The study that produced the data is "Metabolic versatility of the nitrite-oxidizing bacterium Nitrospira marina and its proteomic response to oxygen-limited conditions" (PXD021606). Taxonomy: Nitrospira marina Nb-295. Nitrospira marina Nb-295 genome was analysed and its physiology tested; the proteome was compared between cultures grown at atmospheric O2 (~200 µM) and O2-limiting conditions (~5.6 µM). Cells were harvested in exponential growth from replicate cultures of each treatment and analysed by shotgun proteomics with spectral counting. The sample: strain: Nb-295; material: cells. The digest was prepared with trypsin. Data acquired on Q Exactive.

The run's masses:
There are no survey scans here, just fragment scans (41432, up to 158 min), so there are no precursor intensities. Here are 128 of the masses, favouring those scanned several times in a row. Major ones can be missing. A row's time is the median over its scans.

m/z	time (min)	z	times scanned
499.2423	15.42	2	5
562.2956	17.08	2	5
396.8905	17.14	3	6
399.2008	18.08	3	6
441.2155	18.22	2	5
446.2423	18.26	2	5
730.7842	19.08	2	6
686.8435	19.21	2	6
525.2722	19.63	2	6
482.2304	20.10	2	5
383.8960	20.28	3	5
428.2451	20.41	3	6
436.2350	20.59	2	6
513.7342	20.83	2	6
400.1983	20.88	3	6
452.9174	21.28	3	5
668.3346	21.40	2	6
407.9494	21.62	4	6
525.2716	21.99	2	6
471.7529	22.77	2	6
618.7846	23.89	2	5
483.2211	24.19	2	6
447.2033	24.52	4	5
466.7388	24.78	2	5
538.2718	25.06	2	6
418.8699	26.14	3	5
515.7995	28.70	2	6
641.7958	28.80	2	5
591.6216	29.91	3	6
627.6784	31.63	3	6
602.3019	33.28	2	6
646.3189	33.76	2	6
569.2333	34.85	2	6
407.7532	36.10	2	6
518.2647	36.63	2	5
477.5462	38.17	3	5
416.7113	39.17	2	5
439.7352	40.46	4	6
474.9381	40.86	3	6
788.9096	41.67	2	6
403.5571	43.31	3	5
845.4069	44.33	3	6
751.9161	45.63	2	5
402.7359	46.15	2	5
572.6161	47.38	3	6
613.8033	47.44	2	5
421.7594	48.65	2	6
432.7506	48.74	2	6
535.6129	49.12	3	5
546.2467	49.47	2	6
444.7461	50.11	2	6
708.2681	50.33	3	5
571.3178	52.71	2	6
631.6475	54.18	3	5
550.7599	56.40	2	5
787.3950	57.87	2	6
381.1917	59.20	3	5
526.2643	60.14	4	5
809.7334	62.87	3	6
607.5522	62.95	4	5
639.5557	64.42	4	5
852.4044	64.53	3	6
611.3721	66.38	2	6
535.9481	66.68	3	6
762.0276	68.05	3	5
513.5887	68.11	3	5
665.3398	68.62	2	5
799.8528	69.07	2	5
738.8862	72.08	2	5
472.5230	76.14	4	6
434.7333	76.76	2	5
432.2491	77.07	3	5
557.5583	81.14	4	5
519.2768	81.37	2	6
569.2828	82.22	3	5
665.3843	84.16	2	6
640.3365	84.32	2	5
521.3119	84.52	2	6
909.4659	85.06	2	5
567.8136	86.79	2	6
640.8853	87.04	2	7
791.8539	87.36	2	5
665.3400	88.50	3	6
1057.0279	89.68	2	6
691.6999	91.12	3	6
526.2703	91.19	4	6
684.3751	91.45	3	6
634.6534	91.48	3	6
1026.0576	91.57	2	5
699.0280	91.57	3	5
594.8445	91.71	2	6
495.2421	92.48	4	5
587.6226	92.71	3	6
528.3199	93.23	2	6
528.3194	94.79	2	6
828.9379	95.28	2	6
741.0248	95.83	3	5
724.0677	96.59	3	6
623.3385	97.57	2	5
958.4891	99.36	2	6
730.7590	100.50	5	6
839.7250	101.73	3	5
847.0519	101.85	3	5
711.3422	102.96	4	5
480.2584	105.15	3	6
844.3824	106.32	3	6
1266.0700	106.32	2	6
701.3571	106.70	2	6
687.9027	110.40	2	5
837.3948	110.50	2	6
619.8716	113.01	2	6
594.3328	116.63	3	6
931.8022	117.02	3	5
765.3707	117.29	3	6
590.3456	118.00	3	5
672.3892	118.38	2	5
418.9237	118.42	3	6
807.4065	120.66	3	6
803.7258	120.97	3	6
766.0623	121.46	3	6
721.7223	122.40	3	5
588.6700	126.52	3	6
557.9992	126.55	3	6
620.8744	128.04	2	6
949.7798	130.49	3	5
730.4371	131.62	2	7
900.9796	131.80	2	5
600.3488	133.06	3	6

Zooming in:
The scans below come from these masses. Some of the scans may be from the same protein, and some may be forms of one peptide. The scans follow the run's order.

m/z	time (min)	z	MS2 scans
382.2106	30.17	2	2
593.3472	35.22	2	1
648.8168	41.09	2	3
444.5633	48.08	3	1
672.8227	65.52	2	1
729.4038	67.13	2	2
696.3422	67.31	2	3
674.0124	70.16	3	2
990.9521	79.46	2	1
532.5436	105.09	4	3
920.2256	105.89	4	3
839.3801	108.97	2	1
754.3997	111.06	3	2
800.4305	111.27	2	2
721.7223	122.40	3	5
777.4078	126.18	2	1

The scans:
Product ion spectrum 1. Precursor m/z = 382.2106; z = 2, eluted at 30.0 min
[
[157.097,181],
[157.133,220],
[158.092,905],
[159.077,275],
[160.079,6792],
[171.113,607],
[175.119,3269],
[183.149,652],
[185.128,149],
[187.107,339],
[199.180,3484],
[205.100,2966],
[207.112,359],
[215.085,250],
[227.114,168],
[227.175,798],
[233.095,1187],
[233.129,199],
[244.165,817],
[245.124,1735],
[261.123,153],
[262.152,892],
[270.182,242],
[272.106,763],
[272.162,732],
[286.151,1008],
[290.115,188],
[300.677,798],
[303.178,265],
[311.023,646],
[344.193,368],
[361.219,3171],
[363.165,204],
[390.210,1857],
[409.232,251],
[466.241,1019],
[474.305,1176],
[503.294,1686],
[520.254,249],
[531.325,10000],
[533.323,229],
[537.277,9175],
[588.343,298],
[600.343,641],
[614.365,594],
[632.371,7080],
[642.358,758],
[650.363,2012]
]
Best candidate: MTGIVSR
Match probability: 0.99
Other contenders: nothing close
Source protein: Phosphomethylpyrimidine synthase (thiC, A0ABN7KG69, Nitrospira defluvii)
Matched peaks: y1-17 at 158.092 | internal-TG at 159.077 | internal-GI at 171.113 | y1 at 175.119 | internal-VS at 187.107 | a2 at 205.100 | b2-18 at 215.085 | b2 at 233.095 | y2-17 at 245.124 | y2 at 262.152 | internal-GIV at 270.182 | b3-18 at 272.106 | internal-TGI at 272.162 | b3 at 290.115 | y3-17 at 344.193 | y3 at 361.219 | y4 at 474.305 | y5 at 531.325 | y6-18 at 614.365 | y6 at 632.371

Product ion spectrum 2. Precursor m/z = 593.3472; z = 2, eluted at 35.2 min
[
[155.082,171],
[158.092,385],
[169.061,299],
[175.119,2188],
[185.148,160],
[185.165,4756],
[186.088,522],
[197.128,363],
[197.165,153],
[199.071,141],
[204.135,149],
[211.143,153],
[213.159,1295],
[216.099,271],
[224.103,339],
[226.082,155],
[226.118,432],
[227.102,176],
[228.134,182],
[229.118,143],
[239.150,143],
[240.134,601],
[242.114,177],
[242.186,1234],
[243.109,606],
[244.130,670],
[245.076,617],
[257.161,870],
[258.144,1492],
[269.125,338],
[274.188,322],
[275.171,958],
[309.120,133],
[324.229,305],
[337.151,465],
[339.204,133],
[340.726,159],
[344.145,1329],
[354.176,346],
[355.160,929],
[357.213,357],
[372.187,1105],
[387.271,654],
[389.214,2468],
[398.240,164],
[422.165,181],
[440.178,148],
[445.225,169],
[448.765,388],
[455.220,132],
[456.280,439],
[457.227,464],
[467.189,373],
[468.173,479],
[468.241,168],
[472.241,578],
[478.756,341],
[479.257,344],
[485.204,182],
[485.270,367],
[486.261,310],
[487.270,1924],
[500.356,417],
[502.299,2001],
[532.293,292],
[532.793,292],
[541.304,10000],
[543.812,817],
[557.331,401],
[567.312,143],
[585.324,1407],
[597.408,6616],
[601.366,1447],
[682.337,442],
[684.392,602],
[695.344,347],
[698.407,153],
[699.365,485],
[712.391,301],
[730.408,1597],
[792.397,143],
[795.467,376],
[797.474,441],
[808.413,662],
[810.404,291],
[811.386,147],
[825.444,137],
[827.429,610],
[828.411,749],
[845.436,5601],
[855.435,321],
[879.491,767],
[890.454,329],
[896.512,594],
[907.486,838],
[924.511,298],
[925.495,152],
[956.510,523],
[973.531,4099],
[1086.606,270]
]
Best candidate: VLKDEVINQK
Match probability: 0.50
Other contenders: VLKDEVLNQK (prob. 0.50)
Source protein: L-aspartate oxidase (NSPZN2_10474, A0ABM8QGR8, Nitrospira defluvii)
Matched peaks for the first candidate: a2 at 185.165 | b2 at 213.159 | internal-IN at 228.134 | internal-EV at 229.118 | internal-LK at 242.186 | internal-NQ at 243.109 | internal-KD at 244.130 | internal-DE at 245.076 | y2-18 at 257.161 | y2-17 at 258.144 | y2 at 275.171 | b3-17 at 324.229 | internal-DEV at 344.145 | internal-LKD at 357.213 | y3-17 at 372.187 | y3 at 389.214 | b4 at 456.280 | internal-DEVI at 457.227 | internal-KDEV at 472.241 | y8-17^2 at 478.756 | y8-17^2 M+1 at 479.257 | y4-17 at 485.270 | y8^2 at 487.270 | y4 at 502.299 | y9^2 at 543.812 | a5 at 557.331 | b5-18 at 567.312 | b5 at 585.324 | y5 at 601.366 | b6 at 684.392 | y6-18 at 712.391 | y6 at 730.408 | b7 at 797.474 | y7-18 at 827.429 | y7-17 at 828.411 | y7 at 845.436 | y8-17 at 956.510 | y8 at 973.531 | y9 at 1086.606

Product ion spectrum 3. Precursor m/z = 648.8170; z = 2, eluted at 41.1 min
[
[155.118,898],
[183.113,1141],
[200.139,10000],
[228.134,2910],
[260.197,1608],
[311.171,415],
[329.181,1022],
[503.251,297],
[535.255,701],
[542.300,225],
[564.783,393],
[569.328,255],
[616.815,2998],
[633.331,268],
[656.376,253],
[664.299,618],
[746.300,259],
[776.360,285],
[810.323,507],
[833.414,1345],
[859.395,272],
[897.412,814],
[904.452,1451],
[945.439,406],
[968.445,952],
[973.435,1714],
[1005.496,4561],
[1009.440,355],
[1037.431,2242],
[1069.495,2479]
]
Best candidate: unidentified

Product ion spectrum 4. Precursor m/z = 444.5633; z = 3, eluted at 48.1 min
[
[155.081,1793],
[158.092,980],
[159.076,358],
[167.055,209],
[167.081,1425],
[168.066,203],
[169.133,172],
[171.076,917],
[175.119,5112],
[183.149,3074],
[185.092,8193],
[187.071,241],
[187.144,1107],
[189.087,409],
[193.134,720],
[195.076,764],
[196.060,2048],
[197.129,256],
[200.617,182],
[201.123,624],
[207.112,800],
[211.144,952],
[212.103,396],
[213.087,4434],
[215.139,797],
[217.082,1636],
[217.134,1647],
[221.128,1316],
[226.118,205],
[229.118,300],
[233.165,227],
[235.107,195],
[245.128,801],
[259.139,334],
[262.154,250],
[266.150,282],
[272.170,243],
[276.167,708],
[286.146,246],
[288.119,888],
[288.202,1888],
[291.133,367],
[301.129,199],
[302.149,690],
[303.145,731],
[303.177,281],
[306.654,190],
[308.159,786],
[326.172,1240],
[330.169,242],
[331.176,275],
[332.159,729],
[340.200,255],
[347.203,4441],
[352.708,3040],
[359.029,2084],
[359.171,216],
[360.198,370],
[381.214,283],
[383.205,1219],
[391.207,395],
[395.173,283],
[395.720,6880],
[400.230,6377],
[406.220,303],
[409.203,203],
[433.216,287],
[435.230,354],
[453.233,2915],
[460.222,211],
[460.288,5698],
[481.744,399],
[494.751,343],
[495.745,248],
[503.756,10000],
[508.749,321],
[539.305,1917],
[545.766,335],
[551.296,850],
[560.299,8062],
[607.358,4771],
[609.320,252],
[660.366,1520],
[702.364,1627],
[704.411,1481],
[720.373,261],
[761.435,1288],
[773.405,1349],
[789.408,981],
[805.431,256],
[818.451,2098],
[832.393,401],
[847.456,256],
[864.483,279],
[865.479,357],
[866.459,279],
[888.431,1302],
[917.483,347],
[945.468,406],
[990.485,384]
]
Best candidate: unidentified

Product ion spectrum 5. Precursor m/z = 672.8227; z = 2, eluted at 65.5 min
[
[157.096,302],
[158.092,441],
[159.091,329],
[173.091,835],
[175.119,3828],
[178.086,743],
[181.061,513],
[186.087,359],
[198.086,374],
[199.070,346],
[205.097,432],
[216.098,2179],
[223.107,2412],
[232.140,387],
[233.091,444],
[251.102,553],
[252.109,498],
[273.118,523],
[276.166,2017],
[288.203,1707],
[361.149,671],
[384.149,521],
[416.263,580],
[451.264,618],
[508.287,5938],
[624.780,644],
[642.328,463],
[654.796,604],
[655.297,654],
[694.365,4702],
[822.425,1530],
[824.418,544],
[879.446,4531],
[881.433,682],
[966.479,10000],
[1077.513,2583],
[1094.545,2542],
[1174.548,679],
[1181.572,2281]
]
Best candidate: YSQSGQWGYLR
Match probability: 0.99
Other contenders: nothing close
Source protein: Plastocyanin-like domain-containing protein (NITMOv2_3660, A0A0K2GHG0, Nitrospira moscoviensis)
Matched peaks: y1-17 at 158.092 | imm. W at 159.091 | y1 at 175.119 | internal-GQ at 186.087 | internal-SQ-18 at 198.086 | internal-SQ at 216.098 | a2 at 223.107 | b2-18 at 233.091 | b2 at 251.102 | internal-QSG at 273.118 | y2 at 288.203 | b3-18 at 361.149 | y3 at 451.264 | y4 at 508.287 | y5 at 694.365 | y6 at 822.425 | y7 at 879.446 | y8 at 966.479 | y9-17 at 1077.513 | y9 at 1094.545 | y10 at 1181.572

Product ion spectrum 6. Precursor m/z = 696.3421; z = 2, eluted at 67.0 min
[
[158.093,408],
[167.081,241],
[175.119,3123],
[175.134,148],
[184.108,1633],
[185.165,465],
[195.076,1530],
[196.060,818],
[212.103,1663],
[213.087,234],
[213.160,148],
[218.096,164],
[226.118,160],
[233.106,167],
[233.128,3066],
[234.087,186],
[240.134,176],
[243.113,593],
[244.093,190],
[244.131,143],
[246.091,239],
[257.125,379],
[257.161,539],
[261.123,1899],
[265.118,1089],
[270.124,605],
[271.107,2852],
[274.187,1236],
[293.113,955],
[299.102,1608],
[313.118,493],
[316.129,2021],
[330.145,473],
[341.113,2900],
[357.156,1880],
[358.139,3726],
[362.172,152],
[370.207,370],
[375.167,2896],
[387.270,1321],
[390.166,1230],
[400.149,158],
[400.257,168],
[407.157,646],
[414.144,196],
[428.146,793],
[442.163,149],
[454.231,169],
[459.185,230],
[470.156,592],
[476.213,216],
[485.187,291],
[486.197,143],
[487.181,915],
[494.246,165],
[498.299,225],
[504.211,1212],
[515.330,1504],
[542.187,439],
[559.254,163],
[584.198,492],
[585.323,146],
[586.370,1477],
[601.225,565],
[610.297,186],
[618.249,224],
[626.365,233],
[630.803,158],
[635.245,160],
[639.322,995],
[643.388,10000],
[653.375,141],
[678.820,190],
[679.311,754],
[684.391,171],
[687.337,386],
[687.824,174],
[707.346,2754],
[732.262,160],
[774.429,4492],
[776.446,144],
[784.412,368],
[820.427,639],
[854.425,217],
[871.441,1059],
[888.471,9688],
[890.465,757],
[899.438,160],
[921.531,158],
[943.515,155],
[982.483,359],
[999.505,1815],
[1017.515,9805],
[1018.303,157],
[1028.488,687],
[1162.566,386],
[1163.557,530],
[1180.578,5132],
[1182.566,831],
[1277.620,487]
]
Best candidate: NPYENMGAQLVR
Match probability: 0.99
Other contenders: nothing close
Source protein: Chaperonin GroEL (groEL, A0A0K2G9S5, Nitrospira moscoviensis)
Matched peaks: y1-17 at 158.093 | y1 at 175.119 | a2 at 184.108 | internal-LV-28 at 185.165 | b2-17 at 195.076 | b2 at 212.103 | internal-LV at 213.160 | internal-NM-28 at 218.096 | internal-PY-28 at 233.128 | internal-EN at 244.093 | internal-NM at 246.091 | internal-GAQ at 257.125 | y2-17 at 257.161 | internal-PY at 261.123 | internal-YE-28 at 265.118 | y2 at 274.187 | internal-YE at 293.113 | b3-18 at 357.156 | b3-17 at 358.139 | internal-GAQL at 370.207 | b3 at 375.167 | y3 at 387.270 | internal-PYE at 390.166 | internal-YEN at 407.157 | a4 at 476.213 | b4-18 at 486.197 | b4-17 at 487.181 | y4-17 at 498.299 | b4 at 504.211 | y4 at 515.330 | y5 at 586.370 | b5-17 at 601.225 | b5 at 618.249 | y6-17 at 626.365 | y11-17^2 at 630.803 | internal-PYENM at 635.245 | y11^2 at 639.322 | y6 at 643.388 | p-18^2 at 687.337 | p-17^2 at 687.824 | b6-17 at 732.262 | y7 at 774.429 | y8-17 at 871.441 | y8 at 888.471 | y9-18 at 999.505 | y9 at 1017.515 | y10-18 at 1162.566 | y10-17 at 1163.557 | y10 at 1180.578 | y11 at 1277.620

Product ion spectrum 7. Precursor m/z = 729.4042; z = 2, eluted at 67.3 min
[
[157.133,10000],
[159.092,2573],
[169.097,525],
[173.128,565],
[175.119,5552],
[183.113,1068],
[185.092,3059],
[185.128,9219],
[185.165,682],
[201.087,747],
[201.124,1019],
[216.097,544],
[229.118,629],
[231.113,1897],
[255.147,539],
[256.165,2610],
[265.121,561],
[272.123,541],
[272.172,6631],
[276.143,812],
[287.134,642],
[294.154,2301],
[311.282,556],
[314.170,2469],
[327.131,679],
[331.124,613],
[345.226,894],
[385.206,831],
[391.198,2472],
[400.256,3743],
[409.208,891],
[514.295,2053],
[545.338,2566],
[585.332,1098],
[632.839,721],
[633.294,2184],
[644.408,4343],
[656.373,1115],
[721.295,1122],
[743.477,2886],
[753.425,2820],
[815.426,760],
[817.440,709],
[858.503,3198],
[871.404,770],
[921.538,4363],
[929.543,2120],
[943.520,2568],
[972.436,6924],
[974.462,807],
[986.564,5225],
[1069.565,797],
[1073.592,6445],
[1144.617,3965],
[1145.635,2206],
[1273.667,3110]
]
Best candidate: no peptide assigned

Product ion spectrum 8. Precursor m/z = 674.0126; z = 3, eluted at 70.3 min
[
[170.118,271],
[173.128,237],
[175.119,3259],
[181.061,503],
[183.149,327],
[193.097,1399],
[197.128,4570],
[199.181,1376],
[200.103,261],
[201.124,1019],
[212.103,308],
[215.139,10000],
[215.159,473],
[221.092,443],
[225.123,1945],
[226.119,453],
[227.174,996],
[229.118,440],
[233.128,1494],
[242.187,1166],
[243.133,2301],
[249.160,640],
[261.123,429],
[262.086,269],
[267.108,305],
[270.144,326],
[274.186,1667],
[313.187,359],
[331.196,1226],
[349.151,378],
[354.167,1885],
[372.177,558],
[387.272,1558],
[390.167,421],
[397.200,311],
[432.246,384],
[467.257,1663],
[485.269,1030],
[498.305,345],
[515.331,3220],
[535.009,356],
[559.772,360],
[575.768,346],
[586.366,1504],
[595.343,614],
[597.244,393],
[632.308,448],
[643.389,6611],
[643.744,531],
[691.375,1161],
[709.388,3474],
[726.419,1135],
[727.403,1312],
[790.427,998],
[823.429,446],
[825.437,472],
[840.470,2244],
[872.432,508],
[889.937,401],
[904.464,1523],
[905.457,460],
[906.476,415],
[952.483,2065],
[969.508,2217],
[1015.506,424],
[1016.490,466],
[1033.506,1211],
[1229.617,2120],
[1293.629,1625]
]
Relative to scan 6, this peptide measures about 628.35 Da heavier. The peaks in common include scan 6's y1, y2, y3, y4, y5 and y6.
Best candidate: E(+14.02)VELKNPYENM(+15.99)GAQLVR
Match probability: 0.80
Other contenders: EVE(+14.02)LKNPYENM(+15.99)GAQLVR (prob. 0.05)
Source protein: Chaperonin GroEL (groEL, A0A0K2G9S5, Nitrospira moscoviensis)
Matched peaks for the first candidate: y1 at 175.119 | internal-AQ at 200.103 | internal-VE-28 at 201.124 | internal-NP at 212.103 | a2 at 215.139 | b2-18 at 225.123 | internal-VE at 229.118 | internal-PY-28 at 233.128 | internal-LK at 242.187 | b2 at 243.133 | internal-PY at 261.123 | internal-NM(+15.99) at 262.086 | y2 at 274.186 | internal-AQL at 313.187 | b3-18 at 354.167 | b3 at 372.177 | y3 at 387.272 | internal-PYE at 390.167 | b4-18 at 467.257 | b4 at 485.269 | y4-17 at 498.305 | y4 at 515.331 | y5 at 586.366 | b5-18 at 595.343 | y6 at 643.389 | b6-18 at 709.388 | b6 at 727.403 | y7 at 790.427 | y8-64 at 840.470 | y8 at 904.464 | b8-18 at 969.508 | y9-18 at 1015.506 | y9-17 at 1016.490 | y9 at 1033.506 | y11 at 1293.629

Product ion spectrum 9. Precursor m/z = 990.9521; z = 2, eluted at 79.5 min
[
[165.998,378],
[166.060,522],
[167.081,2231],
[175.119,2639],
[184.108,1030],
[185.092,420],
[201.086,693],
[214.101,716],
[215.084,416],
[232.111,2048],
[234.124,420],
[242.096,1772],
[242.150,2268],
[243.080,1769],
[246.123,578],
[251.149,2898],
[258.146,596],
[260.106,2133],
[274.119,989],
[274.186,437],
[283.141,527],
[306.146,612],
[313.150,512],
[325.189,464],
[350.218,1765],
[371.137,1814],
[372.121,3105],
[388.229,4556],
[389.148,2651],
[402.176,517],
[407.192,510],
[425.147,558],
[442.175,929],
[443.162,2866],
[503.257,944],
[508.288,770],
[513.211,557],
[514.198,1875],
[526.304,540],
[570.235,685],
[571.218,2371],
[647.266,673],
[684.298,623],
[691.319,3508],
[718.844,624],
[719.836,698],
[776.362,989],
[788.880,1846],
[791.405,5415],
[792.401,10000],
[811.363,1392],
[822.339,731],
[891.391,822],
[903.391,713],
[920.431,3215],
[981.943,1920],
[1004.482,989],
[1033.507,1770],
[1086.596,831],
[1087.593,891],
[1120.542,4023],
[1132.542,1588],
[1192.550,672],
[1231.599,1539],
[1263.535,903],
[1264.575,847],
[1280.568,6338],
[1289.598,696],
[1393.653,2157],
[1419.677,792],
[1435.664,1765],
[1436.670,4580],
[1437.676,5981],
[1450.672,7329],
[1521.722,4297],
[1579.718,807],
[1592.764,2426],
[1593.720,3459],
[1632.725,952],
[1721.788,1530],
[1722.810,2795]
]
Best candidate: unidentified

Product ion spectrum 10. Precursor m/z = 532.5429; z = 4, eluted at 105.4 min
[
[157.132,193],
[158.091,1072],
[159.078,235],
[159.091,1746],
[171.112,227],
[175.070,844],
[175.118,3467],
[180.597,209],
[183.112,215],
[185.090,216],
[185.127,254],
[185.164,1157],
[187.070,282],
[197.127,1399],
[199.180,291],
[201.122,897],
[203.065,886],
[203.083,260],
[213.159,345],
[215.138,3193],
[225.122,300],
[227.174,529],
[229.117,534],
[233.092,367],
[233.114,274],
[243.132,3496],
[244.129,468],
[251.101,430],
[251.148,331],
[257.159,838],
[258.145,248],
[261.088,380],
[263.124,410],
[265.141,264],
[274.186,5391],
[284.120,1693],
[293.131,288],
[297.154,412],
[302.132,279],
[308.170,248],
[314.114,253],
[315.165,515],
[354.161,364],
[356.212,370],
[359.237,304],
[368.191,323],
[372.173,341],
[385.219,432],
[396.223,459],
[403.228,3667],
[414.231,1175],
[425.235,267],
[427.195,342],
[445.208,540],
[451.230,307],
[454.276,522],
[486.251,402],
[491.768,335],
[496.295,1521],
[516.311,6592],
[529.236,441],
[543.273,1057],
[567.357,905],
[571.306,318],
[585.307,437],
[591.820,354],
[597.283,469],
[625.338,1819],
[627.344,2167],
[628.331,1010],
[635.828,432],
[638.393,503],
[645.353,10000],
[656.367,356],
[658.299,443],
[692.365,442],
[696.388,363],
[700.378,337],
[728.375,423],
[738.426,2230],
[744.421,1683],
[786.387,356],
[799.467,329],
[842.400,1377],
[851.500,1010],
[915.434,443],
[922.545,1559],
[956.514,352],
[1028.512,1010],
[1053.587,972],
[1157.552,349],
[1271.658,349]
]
Best candidate: no reliable match

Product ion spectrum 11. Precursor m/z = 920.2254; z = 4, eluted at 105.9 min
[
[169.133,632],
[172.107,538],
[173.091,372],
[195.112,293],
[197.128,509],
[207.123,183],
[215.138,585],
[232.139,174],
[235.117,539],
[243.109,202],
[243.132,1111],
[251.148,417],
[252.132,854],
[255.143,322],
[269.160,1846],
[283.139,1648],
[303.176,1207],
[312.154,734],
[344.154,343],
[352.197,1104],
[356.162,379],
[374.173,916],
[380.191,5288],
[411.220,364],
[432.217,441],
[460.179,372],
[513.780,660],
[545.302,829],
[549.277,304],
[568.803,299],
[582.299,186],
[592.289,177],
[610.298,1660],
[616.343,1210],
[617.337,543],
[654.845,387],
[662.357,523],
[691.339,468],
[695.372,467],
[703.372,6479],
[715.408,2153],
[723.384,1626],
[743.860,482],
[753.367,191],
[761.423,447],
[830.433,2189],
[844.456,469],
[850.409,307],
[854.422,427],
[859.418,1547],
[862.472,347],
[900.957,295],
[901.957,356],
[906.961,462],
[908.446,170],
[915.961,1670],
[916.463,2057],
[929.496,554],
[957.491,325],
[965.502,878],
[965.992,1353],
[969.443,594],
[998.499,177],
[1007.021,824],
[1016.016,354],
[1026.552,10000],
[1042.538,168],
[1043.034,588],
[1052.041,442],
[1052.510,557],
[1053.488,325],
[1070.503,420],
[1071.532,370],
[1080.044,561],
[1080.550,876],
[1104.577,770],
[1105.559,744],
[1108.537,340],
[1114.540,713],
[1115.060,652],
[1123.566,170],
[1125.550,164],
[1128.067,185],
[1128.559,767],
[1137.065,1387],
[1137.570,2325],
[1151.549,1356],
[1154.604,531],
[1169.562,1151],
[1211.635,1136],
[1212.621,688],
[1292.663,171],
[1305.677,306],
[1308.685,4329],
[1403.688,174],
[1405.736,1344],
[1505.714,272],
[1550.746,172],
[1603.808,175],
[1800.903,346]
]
Best candidate: ELM(+15.99)VQ(+0.98)VHDTVPHTVNIVTAGNPPGQPIEVALEAGK
Match probability: 0.25
Other contenders: ELMVQ(+0.98)VH(+15.99)DTVPHTVNIVTAGNPPGQPIEVALEAGK (prob. 0.05)
Source protein: Plastocyanin-like domain-containing protein (NITMOv2_3660, A0A0K2GHG0, Nitrospira moscoviensis), if the peptide is right
Matched peaks for the first candidate: a2 at 215.138 | b2 at 243.132 | b13-18^2 at 743.860 | b15-18^2 at 850.409 | b7 at 854.422 | b15^2 at 859.418 | b16-18^2 at 906.961 | b16^2 at 915.961 | b16^2 M+1 at 916.463 | b17^2 at 965.502 | b8 at 969.443 | b18-18^2 at 1007.021 | b18^2 at 1016.016 | b19-18^2 at 1042.538 | b19-17^2 at 1043.034 | b9 at 1070.503 | b20-17^2 at 1071.532 | b20^2 at 1080.044 | b20^2 M+1 at 1080.550 | b10-64 at 1105.559 | b21-18^2 at 1128.067 | b21-17^2 at 1128.559 | b21^2 at 1137.065 | b21^2 M+1 at 1137.570 | b10-18 at 1151.549 | b10 at 1169.562 | b12 at 1403.688 | b14 at 1603.808

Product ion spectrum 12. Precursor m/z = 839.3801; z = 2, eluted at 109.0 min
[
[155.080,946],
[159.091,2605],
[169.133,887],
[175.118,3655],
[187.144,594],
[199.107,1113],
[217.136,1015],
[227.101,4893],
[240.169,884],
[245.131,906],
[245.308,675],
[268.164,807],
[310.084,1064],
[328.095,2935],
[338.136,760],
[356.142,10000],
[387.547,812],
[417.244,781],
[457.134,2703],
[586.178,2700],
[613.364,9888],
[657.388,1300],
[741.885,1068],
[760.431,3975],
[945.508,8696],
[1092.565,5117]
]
Best candidate: no peptide assigned

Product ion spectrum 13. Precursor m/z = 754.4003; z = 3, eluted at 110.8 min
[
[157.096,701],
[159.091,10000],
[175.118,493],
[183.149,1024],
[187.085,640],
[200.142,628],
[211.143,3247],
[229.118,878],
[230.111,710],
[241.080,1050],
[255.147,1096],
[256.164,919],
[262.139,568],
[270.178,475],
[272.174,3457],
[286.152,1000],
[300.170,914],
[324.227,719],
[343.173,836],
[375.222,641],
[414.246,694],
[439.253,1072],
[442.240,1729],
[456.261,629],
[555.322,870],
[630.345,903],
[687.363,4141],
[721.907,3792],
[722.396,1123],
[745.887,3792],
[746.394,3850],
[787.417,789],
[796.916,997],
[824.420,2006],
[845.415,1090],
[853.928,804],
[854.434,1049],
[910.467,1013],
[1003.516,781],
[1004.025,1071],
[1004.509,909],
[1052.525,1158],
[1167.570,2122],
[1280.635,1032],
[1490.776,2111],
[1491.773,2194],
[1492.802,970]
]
Best candidate: not identified

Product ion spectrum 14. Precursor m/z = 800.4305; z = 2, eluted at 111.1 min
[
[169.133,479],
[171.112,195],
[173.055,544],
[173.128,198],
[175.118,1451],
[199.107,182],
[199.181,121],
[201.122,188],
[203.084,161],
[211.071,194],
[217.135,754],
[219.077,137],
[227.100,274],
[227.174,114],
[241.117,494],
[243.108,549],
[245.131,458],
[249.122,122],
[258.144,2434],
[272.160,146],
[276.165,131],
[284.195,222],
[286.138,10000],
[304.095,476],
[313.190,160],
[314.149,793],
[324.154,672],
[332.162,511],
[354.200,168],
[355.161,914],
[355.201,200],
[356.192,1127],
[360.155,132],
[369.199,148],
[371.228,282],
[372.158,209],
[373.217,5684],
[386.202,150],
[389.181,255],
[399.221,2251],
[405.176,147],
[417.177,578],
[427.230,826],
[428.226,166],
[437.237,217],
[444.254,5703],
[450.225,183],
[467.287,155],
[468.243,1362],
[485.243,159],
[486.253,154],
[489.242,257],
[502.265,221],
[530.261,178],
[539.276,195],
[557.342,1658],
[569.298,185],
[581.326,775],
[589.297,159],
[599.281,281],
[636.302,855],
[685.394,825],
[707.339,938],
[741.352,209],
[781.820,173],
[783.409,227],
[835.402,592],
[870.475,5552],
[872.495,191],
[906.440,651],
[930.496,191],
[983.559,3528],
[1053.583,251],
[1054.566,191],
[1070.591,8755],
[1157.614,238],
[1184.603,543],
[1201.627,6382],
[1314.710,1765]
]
Best candidate: none found

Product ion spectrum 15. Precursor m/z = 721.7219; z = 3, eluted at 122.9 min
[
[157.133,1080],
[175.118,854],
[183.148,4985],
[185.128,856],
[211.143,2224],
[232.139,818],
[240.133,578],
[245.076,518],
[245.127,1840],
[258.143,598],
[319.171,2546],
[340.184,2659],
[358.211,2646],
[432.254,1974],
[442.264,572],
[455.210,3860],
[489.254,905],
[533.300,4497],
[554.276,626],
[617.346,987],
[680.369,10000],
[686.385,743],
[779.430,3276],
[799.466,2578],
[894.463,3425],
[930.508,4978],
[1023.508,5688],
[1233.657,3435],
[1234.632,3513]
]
Best candidate: unknown

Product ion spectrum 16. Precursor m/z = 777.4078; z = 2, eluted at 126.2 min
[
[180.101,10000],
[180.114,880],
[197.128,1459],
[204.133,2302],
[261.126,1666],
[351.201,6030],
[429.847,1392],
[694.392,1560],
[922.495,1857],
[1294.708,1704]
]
Best candidate: LM(+15.99)GNSLLDLMVFGK
Match probability: 0.90
Other contenders: nothing close
Source protein: L-aspartate oxidase (NSPZN2_10474, A0ABM8QGR8, Nitrospira defluvii)
Matched peaks: b2-64 at 197.128 | y2 at 204.133 | b2 at 261.126 | y3 at 351.201 | y6 at 694.392 | y8 at 922.495

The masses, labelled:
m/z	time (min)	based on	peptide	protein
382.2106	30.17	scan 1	MTGIVSR	thiC
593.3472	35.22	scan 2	VLKDEVINQK (I or L uncertain)	L-aspartate oxidase (A0ABM8QGR8)
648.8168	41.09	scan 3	unknown	-
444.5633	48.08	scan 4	unknown	-
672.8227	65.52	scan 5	YSQSGQWGYLR	Plastocyanin-like domain-containing protein (A0A0K2GHG0)
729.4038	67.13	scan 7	unknown	-
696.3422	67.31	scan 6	NPYENMGAQLVR	groEL
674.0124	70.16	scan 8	E(+14.02)VELKNPYENM(+15.99)GAQLVR (site uncertain)	groEL
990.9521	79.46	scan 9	unknown	-
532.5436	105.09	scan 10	unknown	-
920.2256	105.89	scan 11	ELM(+15.99)VQ(+0.98)VHDTVPHTVNIVTAGNPPGQPIEVALEAGK (only a guess)	Plastocyanin-like domain-containing protein (A0A0K2GHG0), if the peptide is right
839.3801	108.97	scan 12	unknown	-
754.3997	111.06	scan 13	unknown	-
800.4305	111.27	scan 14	unknown	-
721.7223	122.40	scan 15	unknown	-
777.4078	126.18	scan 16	LM(+15.99)GNSLLDLMVFGK	L-aspartate oxidase (A0ABM8QGR8)

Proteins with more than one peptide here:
- Scans 2 and 16: 2 peptides of L-aspartate oxidase (NSPZN2_10474, A0ABM8QGR8, Nitrospira defluvii). These scans cover residues 216-225 and 461-474 of its 533 residues.
- Scans 6 and 8: 2 peptides of Chaperonin GroEL (groEL, A0A0K2G9S5, Nitrospira moscoviensis). These scans cover residues 58-74 of its 545 residues.